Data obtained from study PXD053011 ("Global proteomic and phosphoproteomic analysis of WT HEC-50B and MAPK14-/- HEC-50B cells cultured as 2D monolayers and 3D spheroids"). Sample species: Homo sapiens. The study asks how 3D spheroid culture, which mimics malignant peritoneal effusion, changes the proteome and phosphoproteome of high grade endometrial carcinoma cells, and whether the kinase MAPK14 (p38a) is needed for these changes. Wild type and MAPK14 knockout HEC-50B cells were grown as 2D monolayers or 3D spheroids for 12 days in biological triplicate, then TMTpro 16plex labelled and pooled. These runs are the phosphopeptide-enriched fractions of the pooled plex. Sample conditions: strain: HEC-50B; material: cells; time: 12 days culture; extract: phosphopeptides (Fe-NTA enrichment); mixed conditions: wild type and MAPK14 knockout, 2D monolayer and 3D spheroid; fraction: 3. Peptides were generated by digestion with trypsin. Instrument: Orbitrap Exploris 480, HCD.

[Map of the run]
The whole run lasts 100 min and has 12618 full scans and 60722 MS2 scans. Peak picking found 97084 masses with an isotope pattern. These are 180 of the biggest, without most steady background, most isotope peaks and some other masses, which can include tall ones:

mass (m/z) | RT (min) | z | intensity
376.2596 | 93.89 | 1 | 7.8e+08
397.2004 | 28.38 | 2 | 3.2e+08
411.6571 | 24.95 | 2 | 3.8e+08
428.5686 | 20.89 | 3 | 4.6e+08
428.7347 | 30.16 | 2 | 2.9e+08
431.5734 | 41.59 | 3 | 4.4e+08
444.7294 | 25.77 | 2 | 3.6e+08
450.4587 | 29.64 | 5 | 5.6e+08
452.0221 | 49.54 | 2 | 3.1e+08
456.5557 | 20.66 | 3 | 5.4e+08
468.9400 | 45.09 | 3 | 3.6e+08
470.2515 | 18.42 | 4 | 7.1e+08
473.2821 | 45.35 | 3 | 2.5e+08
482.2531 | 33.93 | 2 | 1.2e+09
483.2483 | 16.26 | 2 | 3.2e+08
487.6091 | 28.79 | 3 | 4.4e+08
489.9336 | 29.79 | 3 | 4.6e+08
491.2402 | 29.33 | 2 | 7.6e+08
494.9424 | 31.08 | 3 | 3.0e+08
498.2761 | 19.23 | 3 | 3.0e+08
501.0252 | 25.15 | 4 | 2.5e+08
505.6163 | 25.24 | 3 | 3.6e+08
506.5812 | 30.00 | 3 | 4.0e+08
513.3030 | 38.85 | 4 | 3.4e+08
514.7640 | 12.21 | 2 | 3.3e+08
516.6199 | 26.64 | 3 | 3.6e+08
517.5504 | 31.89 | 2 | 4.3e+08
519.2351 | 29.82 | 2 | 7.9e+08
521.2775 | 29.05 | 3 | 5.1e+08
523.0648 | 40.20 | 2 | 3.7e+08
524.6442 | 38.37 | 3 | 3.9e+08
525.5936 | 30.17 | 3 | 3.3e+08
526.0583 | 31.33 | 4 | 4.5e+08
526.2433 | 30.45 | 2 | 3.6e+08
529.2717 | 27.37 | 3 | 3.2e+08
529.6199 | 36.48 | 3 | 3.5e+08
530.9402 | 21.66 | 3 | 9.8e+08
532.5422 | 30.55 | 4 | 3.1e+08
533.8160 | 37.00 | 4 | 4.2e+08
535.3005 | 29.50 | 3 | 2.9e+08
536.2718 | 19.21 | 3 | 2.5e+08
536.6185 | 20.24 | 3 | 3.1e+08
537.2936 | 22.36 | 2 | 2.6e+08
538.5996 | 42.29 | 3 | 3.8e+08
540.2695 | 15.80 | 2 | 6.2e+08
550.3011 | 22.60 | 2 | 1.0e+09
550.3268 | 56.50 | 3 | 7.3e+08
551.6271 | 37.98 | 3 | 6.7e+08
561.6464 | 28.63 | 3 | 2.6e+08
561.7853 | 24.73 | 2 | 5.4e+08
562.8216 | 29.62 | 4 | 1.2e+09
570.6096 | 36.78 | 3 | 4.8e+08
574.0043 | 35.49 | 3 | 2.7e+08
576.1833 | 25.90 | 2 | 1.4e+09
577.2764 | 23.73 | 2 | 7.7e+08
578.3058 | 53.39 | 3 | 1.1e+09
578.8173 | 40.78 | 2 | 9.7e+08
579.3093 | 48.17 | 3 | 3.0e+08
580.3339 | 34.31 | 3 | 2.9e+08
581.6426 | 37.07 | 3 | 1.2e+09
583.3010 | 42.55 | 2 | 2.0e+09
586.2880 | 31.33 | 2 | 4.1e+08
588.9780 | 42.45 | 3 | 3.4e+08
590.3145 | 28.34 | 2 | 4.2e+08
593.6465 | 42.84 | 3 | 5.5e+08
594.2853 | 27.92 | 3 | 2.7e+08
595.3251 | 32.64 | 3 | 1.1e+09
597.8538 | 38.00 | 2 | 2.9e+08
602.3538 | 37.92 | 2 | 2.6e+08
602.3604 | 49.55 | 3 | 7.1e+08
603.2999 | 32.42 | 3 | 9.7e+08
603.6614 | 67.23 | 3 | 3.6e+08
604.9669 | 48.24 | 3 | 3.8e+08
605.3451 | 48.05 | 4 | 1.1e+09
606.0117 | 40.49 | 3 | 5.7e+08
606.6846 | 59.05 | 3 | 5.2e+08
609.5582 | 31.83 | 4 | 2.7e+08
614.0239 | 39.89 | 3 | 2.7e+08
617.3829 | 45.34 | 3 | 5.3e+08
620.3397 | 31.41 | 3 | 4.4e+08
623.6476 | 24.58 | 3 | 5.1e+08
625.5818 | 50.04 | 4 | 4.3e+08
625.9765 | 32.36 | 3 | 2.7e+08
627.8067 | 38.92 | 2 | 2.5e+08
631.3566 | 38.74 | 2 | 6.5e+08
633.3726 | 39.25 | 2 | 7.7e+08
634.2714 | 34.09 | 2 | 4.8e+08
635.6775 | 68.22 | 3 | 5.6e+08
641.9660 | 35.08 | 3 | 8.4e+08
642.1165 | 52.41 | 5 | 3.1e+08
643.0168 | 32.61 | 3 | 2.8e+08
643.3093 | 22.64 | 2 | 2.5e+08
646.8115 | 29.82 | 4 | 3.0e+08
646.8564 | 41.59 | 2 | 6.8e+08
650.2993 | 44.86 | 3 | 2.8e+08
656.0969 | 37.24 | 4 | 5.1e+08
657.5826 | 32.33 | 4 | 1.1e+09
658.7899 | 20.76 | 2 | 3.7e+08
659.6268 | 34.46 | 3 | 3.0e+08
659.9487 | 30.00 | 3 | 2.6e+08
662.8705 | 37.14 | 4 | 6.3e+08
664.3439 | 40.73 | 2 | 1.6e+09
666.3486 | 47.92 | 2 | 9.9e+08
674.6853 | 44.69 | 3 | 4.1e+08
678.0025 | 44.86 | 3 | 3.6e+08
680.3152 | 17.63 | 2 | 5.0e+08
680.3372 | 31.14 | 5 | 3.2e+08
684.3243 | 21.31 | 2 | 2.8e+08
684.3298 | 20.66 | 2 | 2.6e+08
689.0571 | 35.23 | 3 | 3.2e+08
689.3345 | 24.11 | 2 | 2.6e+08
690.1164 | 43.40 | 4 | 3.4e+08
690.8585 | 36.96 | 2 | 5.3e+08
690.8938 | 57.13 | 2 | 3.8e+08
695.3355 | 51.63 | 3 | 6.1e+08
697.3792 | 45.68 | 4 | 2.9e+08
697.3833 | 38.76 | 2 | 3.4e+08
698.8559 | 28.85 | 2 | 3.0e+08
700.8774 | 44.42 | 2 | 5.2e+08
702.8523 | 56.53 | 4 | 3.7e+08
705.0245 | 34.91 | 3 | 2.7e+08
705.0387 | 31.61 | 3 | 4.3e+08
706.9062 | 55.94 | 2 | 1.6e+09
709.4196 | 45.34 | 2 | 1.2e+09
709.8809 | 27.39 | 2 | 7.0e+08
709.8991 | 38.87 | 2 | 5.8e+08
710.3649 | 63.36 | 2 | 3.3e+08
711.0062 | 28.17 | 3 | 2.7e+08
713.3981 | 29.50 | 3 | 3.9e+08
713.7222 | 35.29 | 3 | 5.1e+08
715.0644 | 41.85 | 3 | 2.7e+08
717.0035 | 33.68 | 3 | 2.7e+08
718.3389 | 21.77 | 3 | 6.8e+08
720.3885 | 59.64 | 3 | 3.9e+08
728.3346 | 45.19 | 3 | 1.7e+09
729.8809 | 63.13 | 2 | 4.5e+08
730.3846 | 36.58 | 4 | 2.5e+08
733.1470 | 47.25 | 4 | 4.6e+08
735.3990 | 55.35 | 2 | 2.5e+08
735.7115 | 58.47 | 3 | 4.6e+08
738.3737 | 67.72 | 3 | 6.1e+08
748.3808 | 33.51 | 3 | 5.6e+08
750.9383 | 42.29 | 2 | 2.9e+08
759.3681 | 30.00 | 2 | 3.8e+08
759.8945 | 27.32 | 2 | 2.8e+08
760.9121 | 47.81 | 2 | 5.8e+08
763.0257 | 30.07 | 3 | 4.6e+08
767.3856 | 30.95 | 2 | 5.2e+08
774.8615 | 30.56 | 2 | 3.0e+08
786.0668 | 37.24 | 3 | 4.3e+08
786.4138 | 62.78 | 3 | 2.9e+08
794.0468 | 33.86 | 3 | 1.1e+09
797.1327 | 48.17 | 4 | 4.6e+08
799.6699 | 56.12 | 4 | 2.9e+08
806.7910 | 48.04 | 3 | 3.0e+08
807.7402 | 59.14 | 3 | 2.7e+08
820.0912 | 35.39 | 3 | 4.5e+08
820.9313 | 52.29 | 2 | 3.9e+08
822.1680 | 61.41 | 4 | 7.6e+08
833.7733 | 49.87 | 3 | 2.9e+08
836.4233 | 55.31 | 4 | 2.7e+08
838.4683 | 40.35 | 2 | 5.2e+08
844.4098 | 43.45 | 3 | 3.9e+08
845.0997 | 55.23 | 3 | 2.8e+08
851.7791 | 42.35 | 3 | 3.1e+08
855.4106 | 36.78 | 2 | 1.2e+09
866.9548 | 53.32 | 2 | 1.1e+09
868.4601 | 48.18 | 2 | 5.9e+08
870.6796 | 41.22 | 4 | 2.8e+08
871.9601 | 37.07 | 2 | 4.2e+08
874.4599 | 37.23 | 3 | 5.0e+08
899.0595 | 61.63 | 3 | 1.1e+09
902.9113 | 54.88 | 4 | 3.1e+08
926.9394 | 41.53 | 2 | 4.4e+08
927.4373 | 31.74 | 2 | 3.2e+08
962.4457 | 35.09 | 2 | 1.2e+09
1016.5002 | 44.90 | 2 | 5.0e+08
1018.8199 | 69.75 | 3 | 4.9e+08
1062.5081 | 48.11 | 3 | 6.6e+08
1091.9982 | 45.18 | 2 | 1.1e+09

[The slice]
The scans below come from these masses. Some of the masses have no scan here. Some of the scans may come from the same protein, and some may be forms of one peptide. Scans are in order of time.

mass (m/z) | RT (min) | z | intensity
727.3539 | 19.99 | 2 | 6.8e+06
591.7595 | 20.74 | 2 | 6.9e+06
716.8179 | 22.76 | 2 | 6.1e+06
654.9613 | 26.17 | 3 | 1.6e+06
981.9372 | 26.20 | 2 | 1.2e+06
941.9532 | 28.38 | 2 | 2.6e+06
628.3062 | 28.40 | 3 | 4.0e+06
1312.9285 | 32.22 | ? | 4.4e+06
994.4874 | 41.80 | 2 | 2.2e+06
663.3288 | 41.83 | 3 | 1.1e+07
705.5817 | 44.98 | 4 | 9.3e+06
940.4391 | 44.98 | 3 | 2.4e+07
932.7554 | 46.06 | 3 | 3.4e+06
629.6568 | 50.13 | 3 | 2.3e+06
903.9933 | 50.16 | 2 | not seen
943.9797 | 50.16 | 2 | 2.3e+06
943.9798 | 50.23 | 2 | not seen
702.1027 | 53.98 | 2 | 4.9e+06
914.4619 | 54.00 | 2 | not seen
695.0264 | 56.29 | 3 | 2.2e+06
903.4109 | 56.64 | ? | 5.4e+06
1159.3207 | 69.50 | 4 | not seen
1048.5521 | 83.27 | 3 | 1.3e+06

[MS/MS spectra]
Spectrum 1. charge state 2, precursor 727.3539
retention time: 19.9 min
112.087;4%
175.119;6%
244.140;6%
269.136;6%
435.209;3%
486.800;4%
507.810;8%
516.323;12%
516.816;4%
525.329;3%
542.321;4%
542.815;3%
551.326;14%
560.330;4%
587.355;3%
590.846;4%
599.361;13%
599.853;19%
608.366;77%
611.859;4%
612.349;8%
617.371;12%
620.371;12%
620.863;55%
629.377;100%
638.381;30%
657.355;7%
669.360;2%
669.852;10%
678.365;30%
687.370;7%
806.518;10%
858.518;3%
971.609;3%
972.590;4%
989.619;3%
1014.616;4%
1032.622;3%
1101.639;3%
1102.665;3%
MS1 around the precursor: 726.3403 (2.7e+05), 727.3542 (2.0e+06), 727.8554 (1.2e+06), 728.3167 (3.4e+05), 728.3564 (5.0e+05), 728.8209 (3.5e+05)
Sequence: (tmtpro)-S(ph)LRQSRS(ph)R
Match probability: 80%
Alternative assignments: (tmtpro)-SLRQS(ph)RS(ph)R (prob. 10%)
Source protein: Serine/arginine-rich splicing factor 4 (SRSF4, Q08170)
Fragment ions for the leading candidate:
112.087: immonium R-NH3
175.119: y1
244.140: y2-H3PO4
435.209: y6++
507.810: b6-H3PO4++
678.365: precursor-H3PO4++
858.518: b5-H3PO4
1014.616: b6-H3PO4

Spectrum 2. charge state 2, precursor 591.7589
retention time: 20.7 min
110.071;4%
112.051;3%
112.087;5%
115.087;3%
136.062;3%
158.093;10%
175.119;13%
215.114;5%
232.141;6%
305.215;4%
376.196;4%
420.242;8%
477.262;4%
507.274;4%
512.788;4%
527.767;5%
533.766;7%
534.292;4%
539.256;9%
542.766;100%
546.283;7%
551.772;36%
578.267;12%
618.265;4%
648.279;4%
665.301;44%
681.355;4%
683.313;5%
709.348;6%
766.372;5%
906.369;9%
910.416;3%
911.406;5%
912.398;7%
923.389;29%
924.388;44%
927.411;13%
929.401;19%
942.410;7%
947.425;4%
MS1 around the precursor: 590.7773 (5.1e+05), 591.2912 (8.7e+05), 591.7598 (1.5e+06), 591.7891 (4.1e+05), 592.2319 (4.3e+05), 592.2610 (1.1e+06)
Sequence: (tmtpro)-DGS(ph)YGSGR
Match probability: 99%
Source protein: Serine/arginine-rich splicing factor 4 (SRSF4, Q08170)
Fragment ions:
112.087: immonium R-NH3
158.093: y1-NH3
175.119: y1
215.114: y2-NH3
232.141: y2
305.215: cleaved tag
376.196: y4
420.242: b1
477.262: b2
539.256: y5
542.766: precursor-H3PO4++
546.283: b3-H3PO4
665.301: y7-H3PO4
709.348: b4-H3PO4
766.372: b5-H3PO4
910.416: b7-H3PO4

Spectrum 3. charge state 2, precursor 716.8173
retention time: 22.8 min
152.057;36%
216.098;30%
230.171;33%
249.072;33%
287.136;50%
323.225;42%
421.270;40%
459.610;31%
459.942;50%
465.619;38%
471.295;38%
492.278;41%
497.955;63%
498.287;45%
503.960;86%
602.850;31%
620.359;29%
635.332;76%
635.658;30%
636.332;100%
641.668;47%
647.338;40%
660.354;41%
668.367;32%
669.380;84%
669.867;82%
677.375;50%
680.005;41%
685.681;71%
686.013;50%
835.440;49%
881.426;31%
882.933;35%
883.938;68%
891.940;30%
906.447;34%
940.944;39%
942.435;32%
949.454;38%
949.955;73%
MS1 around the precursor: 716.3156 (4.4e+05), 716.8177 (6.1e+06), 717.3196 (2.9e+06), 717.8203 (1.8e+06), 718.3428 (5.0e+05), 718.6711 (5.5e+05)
Sequence: unidentified

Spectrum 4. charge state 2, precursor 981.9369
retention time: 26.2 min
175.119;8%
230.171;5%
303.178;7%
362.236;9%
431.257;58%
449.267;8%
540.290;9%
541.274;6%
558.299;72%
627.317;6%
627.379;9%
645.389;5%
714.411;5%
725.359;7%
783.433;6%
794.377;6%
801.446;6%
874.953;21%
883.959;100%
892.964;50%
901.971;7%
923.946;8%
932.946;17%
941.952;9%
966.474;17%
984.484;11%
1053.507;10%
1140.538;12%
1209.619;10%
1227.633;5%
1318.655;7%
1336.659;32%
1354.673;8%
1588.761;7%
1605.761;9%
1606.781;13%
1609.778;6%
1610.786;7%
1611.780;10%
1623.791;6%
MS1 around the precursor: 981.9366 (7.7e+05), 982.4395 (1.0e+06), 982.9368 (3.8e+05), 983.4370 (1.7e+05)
Sequence: (tmtpro)-GS(ph)PVSSPQNS(ph)PGTQR
Match probability: 98%
Source protein: E3 ubiquitin-protein ligase HECW2 (HECW2, Q9P2P5)
Fragment ions:
175.119: y1
303.178: y2
362.236: b1
431.257: b2-H3PO4
540.290: y5-H2O
541.274: y5-NH3
558.299: y5
627.317: y6-H3PO4
627.379: b4-H3PO4
714.411: b5-H3PO4
725.359: b4
794.377: b5-H2O
801.446: b6-H3PO4
932.946: precursor-H3PO4++
966.474: y9-H3PO4
1053.507: y10-H3PO4
1140.538: y11-H3PO4
1336.659: y13-H3PO4

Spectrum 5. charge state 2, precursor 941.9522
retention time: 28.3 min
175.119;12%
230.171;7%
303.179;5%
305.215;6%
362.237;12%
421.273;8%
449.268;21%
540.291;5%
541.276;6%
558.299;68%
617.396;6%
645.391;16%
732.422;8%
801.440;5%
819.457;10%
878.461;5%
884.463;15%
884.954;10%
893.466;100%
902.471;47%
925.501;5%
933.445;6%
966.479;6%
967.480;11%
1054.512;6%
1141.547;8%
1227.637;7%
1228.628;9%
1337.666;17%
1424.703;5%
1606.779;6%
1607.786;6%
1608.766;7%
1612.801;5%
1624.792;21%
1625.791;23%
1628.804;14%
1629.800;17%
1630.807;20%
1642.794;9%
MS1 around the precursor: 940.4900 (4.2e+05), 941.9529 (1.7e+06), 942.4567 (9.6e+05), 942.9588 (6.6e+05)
Compared with scan 4, the neutral mass is about 79.97 Da lighter. Recurring here: scan 4's b1, y1, y2 and y5. Moved by the same mass: scan 4's b4 to 645.391.
Sequence: (tmtpro)-GSPVSSPQNS(ph)PGTQR
Match probability: 98%
Source protein: E3 ubiquitin-protein ligase HECW2 (HECW2, Q9P2P5)
Fragment ions:
175.119: y1
303.179: y2
305.215: cleaved tag
362.237: b1
421.273: a2
449.268: b2
540.291: y5-H2O
541.276: y5-NH3
558.299: y5
617.396: a4
645.391: b4
732.422: b5
801.440: b6-H2O
819.457: b6
933.445: precursor-NH3++
966.479: y9-H3PO4
1227.637: b10-H3PO4

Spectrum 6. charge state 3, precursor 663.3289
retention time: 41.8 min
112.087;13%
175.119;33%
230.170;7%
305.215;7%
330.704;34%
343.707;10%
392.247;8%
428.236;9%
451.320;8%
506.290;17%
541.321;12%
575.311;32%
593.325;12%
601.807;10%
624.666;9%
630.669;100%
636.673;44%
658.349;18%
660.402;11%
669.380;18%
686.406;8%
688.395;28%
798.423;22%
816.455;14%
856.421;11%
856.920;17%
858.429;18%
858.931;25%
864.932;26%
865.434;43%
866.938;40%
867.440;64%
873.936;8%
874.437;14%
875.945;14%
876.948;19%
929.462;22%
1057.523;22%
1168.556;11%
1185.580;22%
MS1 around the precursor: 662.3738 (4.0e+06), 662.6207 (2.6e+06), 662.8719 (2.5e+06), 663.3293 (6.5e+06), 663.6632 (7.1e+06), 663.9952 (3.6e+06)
Sequence: (tmtpro)-SNS(ph)IQQMEQLNRR
Match probability: 99%
Source protein: E3 ubiquitin-protein ligase HECW2 (HECW2, Q9P2P5)
Fragment ions:
112.087: immonium R-NH3
175.119: y1
305.215: cleaved tag
343.707: y5++
392.247: b1
428.236: y3-NH3
506.290: b2
541.321: y4-NH3
575.311: b3-H3PO4
601.807: y9++
630.669: precursor-H3PO4+++
658.349: y10++
669.380: y5-NH3
686.406: y5
688.395: b4-H3PO4
798.423: y6-NH3
816.455: b5-H3PO4
929.462: y7-NH3
1057.523: y8-NH3
1185.580: y9-NH3

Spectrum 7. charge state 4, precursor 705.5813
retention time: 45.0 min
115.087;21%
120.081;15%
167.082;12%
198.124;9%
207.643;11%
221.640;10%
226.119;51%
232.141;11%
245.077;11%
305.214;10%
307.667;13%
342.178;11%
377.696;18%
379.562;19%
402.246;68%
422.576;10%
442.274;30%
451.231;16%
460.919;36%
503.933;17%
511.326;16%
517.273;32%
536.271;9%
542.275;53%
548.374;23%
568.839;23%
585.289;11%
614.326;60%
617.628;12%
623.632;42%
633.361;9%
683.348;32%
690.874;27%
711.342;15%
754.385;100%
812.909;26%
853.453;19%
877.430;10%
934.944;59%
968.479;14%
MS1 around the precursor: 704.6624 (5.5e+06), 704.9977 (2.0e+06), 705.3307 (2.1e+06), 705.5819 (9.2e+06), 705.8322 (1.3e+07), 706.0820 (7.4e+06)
Sequence: (tmtpro)-HFK(tmtpro)DEDEDEDVAS(ph)PDGLGR
Match probability: 99%
Source protein: Zinc finger and BTB domain-containing protein 7A (ZBTB7A, O95365)
Fragment ions:
120.081: immonium F
221.640: b1++
232.141: y2
245.077: int. DE
305.214: cleaved tag
307.667: y6++
342.178: y7-H3PO4++
377.696: y8-H3PO4++
379.562: b4+++
402.246: y4
422.576: b5+++
442.274: b1
460.919: b6+++
503.933: b7+++
511.326: b3++
517.273: y5
542.275: b8+++
568.839: b4++
585.289: b9+++
614.326: y6
623.632: b10+++
633.361: b5++
683.348: y7-H3PO4
690.874: b6++
754.385: y8-H3PO4
812.909: b8++
853.453: y9-H3PO4
877.430: b9++
934.944: b10++
968.479: y10-H3PO4

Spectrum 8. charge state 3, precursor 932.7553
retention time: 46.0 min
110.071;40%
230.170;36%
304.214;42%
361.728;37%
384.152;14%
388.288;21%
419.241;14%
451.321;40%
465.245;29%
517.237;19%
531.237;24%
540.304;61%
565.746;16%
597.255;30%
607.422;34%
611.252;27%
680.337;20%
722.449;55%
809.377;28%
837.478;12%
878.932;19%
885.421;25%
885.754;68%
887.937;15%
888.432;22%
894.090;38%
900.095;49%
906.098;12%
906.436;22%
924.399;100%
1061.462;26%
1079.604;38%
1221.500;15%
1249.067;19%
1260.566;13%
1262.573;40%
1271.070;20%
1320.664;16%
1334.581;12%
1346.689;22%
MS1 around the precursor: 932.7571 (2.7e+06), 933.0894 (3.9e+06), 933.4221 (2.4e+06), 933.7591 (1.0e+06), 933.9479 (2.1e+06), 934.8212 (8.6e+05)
Sequence: (tmtpro)-C(cam)SQEDHC(cam)LTS(ph)DLEDDRK(tmtpro)
Match probability: 80%
Alternative assignments: (tmtpro)-C(cam)SQEDHC(cam)LT(ph)SDLEDDRK(tmtpro) (prob. 20%)
Source protein: LIM and cysteine-rich domains protein 1 (LMCD1, Q9NZU5)
Fragment ions for the leading candidate:
110.071: immonium H
304.214: y2++
361.728: y3++
419.241: y4++
451.321: y1
465.245: b1
531.237: b6++
540.304: y6++
607.422: y2
611.252: b7++
680.337: b3
722.449: y3
809.377: b4
837.478: y4
887.937: y12-H3PO4++
888.432: y12-H3PO4++ isotope
900.095: precursor-H3PO4+++
924.399: b5
1061.462: b6
1079.604: y6
1221.500: b7
1334.581: b8

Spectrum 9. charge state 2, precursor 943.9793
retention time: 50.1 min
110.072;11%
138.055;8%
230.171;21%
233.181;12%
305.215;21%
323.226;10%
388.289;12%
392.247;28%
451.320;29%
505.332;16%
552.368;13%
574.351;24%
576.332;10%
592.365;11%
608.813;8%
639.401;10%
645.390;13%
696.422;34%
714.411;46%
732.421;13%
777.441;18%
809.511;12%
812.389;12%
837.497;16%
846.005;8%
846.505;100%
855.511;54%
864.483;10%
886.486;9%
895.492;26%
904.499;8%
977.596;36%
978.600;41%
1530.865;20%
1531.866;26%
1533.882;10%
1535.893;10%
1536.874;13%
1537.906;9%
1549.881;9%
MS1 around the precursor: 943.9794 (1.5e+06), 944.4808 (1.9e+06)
Sequence: (tmtpro)-SLS(ph)AS(ph)PALGSTK(tmtpro)
Match probability: 99%
Source protein: NAD kinase (NADK, O95544)
Fragment ions:
305.215: cleaved tag
392.247: b1
451.320: y1
505.332: b2
552.368: y2
574.351: b3-H3PO4
639.401: y3
645.390: b4-H3PO4
696.422: y4
809.511: y5
812.389: b5-H3PO4
977.596: y7
978.600: y7 isotope

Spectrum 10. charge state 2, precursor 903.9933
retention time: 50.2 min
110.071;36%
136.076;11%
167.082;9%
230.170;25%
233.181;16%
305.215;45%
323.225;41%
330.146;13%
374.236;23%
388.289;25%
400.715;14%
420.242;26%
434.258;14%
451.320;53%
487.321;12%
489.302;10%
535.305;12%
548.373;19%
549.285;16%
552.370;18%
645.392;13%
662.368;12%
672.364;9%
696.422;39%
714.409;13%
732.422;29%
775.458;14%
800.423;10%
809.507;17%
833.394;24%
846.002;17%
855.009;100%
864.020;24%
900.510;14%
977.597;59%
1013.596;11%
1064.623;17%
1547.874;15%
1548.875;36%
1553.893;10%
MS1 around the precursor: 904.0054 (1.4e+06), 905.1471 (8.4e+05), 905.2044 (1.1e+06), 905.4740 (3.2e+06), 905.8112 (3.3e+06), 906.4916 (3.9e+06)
Against scan 9, this peptide measures about 79.97 Da lighter. The peaks in common include scan 9's y1, y2, y4, y5 and y7.
Sequence: (tmtpro)-S(ph)LSASPALGSTK(tmtpro)
Match probability: 95%
Alternative assignments: (tmtpro)-SLS(ph)ASPALGSTK(tmtpro) (prob. 5%)
Source protein: NAD kinase (NADK, O95544)
Fragment ions for the leading candidate:
305.215: cleaved tag
451.320: y1
487.321: b2-H3PO4
489.302: y7++
552.370: y2
645.392: b4-H3PO4
696.422: y4
732.422: b5-H3PO4
809.507: y5
855.009: precursor-H3PO4++
900.510: b7-H3PO4
977.597: y7
1013.596: b8-H3PO4
1064.623: y8

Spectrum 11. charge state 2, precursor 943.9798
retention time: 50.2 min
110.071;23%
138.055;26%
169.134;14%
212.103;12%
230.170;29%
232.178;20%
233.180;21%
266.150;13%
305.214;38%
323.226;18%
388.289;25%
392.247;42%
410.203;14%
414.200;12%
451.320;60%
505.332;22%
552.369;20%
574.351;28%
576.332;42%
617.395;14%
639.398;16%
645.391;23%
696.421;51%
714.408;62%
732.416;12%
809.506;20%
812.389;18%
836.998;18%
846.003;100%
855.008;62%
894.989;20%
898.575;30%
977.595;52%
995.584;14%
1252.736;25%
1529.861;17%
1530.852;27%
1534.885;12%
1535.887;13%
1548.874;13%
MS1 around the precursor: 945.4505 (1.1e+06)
Same precursor as scan 9 and at about the same time. The peaks in common include that scan's b1, b2, y1, y2, y3, y4, y5 and y7.
Sequence: (tmtpro)-SLS(ph)AS(ph)PALGSTK(tmtpro)
Match probability: 99%
Source protein: NAD kinase (NADK, O95544)
Fragment ions:
305.214: cleaved tag
392.247: b1
451.320: y1
505.332: b2
552.369: y2
574.351: b3-H3PO4
639.398: y3
645.391: b4-H3PO4
696.421: y4
809.506: y5
812.389: b5-H3PO4
894.989: precursor-H3PO4++
977.595: y7

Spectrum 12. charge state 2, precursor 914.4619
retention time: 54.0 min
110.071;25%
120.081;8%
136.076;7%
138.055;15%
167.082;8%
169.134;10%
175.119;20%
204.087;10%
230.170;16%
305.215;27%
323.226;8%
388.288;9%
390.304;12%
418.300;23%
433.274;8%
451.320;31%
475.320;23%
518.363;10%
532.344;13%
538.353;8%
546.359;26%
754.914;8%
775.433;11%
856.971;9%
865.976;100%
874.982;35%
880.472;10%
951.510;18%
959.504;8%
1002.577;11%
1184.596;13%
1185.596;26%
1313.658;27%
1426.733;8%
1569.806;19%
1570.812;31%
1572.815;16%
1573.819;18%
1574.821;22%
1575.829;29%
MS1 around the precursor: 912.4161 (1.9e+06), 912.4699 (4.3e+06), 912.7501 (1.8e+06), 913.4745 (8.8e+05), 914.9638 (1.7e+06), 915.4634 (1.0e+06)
Sequence: (tmtpro)-LGAPENS(ph)GISTLER
Match probability: 85%
Alternative assignments: anything else (prob. 15%)
Source protein: FERM, ARHGEF and pleckstrin domain-containing protein 1 (FARP1, Q9Y4F1)
Fragment ions:
175.119: y1
305.215: cleaved tag
390.304: a1
418.300: b1
475.320: b2
518.363: a3
546.359: b3
775.433: y7
1184.596: y11-H3PO4

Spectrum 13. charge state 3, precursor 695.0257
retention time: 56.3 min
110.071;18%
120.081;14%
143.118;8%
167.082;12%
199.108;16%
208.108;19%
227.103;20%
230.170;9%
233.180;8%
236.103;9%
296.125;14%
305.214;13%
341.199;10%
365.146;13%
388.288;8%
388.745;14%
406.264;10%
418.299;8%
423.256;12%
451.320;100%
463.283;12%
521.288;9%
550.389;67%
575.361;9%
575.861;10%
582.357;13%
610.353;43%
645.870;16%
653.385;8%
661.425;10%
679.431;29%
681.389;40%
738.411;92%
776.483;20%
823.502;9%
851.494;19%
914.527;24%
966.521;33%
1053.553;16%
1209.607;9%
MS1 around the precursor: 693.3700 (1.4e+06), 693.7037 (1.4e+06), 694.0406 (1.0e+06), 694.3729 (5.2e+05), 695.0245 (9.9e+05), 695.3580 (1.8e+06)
Sequence: (tmtpro)-TGFAGIDSSS(ph)PEVK(tmtpro)
Match probability: 90%
Alternative assignments: (tmtpro)-TGFAGIDSS(ph)SPEVK(tmtpro) (prob. 5%)
Source protein: Poly(rC)-binding protein 1 (PCBP1, Q15365)
Fragment ions for the leading candidate:
120.081: immonium F
199.108: int. PE-CO
227.103: int. PE
305.214: cleaved tag
388.745: y4++
406.264: b1
423.256: y5-H3PO4++
451.320: y1
463.283: b2
550.389: y2
582.357: a3
610.353: b3
661.425: y3-H2O
679.431: y3
681.389: b4
738.411: b5
776.483: y4
823.502: a6
851.494: b6
966.521: b7
1053.553: b8
1209.607: b10-H3PO4

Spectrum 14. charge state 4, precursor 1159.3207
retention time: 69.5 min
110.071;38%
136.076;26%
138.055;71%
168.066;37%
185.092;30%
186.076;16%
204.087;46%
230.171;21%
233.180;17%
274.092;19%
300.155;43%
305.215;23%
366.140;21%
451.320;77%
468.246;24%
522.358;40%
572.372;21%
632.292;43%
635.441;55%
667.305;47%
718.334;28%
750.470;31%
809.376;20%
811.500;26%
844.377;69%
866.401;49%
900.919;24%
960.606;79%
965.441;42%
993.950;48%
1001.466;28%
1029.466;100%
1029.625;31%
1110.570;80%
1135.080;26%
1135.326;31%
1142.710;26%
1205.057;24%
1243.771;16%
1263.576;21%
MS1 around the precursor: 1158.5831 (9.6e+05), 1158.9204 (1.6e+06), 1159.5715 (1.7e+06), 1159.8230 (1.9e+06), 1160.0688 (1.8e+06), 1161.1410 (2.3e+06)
Sequence: (tmtpro)-C(cam)SDAAGYPHATHDLEGPPLDAYSIQGQHTIS(ph)PLDLAK(tmtpro)
Match probability: 98%
Source protein: Poly(rC)-binding protein 1 (PCBP1, Q15365)
Fragment ions:
110.071: immonium H
136.076: immonium Y
300.155: int. LEG
305.215: cleaved tag
451.320: y1
522.358: y2
632.292: b9++
635.441: y3
667.305: b3
718.334: b11++
750.470: y4
809.376: b5
844.377: b13++
866.401: b6
900.919: b14++
960.606: y6
965.441: b15++
993.950: b16++
1001.466: a7
1029.466: b7
1029.625: y7-H3PO4
1110.570: y7-NH3
1142.710: y8-H3PO4
1205.057: b20++
1243.771: y9-H3PO4
1263.576: b9

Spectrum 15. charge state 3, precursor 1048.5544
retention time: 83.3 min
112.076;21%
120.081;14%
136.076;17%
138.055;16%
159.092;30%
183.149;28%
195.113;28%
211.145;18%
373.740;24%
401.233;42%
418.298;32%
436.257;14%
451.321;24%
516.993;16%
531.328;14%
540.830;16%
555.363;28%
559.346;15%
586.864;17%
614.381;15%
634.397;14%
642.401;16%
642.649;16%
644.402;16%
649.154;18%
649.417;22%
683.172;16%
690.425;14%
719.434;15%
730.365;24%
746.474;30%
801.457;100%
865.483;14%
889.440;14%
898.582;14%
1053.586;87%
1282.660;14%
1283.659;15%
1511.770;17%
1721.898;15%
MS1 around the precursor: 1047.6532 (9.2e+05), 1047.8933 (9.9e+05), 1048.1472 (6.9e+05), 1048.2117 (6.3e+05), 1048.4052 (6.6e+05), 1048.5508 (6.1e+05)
Sequence: (tmtpro)-LHYT(ph)PPLQSPIIDNDPLLGQSPWR isolated at M+2
Match probability: 60%
Alternative assignments: (tmtpro)-LHYT(ph)PPLQSPIIDN(deam)DPLLGQSPWR isolated at M+1 (prob. 15%); anything else (prob. 25%)
Source protein: Protein lin-9 homolog (LIN9, Q5TKA1), if the peptide is right
Fragment ions for the leading candidate:
136.076: immonium Y
159.092: immonium W
183.149: int. PL-CO
195.113: int. PP
211.145: int. PL
401.233: b4-H3PO4++
418.298: b1
436.257: int. PPLQ
555.363: b2
690.425: a3
730.365: y6
801.457: b4-H3PO4
1053.586: y9
1282.660: y11
1283.659: y11 isotope

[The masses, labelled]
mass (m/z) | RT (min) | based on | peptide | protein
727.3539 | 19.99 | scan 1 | (tmtpro)-S(ph)LRQSRS(ph)R (site uncertain) | SRSF4
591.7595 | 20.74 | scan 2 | (tmtpro)-DGS(ph)YGSGR | SRSF4
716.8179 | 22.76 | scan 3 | unlabelled | -
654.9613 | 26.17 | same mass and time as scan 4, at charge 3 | (tmtpro)-GS(ph)PVSSPQNS(ph)PGTQR | HECW2
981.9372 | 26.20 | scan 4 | (tmtpro)-GS(ph)PVSSPQNS(ph)PGTQR | HECW2
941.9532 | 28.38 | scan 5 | (tmtpro)-GSPVSSPQNS(ph)PGTQR | HECW2
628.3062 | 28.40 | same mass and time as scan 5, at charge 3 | (tmtpro)-GSPVSSPQNS(ph)PGTQR | HECW2
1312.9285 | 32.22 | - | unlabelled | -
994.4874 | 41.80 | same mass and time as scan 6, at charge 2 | (tmtpro)-SNS(ph)IQQMEQLNRR | HECW2
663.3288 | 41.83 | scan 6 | (tmtpro)-SNS(ph)IQQMEQLNRR | HECW2
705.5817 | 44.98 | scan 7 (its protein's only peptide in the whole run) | (tmtpro)-HFK(tmtpro)DEDEDEDVAS(ph)PDGLGR | ZBTB7A (rests on one peptide)
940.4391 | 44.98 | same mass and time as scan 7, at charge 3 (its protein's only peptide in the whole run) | (tmtpro)-HFK(tmtpro)DEDEDEDVAS(ph)PDGLGR | ZBTB7A (rests on one peptide)
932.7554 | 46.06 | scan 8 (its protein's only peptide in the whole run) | (tmtpro)-C(cam)SQEDHC(cam)LTS(ph)DLEDDRK(tmtpro) (site uncertain) | LMCD1 (rests on one peptide)
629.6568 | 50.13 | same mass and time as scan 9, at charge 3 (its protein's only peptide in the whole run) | (tmtpro)-SLS(ph)AS(ph)PALGSTK(tmtpro) | NADK (rests on one peptide)
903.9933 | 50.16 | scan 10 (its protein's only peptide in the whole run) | (tmtpro)-S(ph)LSASPALGSTK(tmtpro) (site uncertain) | NADK (rests on one peptide)
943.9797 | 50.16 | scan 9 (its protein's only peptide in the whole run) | (tmtpro)-SLS(ph)AS(ph)PALGSTK(tmtpro) | NADK (rests on one peptide)
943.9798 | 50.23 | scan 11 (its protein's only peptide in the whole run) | (tmtpro)-SLS(ph)AS(ph)PALGSTK(tmtpro) | NADK (rests on one peptide)
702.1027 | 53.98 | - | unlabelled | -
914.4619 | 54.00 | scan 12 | (tmtpro)-LGAPENS(ph)GISTLER | FARP1
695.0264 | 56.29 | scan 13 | (tmtpro)-TGFAGIDSSS(ph)PEVK(tmtpro) (site uncertain) | PCBP1
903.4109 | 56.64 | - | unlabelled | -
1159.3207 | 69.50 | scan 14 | (tmtpro)-C(cam)SDAAGYPHATHDLEGPPLDAYSIQGQHTIS(ph)PLDLAK(tmtpro) | PCBP1
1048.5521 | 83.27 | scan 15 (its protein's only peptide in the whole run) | (tmtpro)-LHYT(ph)PPLQSPIIDNDPLLGQSPWR isolated at M+2 (uncertain) | LIN9, if the peptide is right (rests on one peptide)

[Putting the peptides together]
- Scans 1 and 2: 2 peptides of Serine/arginine-rich splicing factor 4 (SRSF4, Q08170). These scans cover residues 76-83 and 326-333 of its 494 residues.
- Scans 4, 5 and 6: 2 peptides of E3 ubiquitin-protein ligase HECW2 (HECW2, Q9P2P5). These scans cover residues 850-862 and 1166-1180 of its 1572 residues.
- Scans 13 and 14: 2 peptides of Poly(rC)-binding protein 1 (PCBP1, Q15365). These scans cover residues 201-237 and 255-268 of its 356 residues.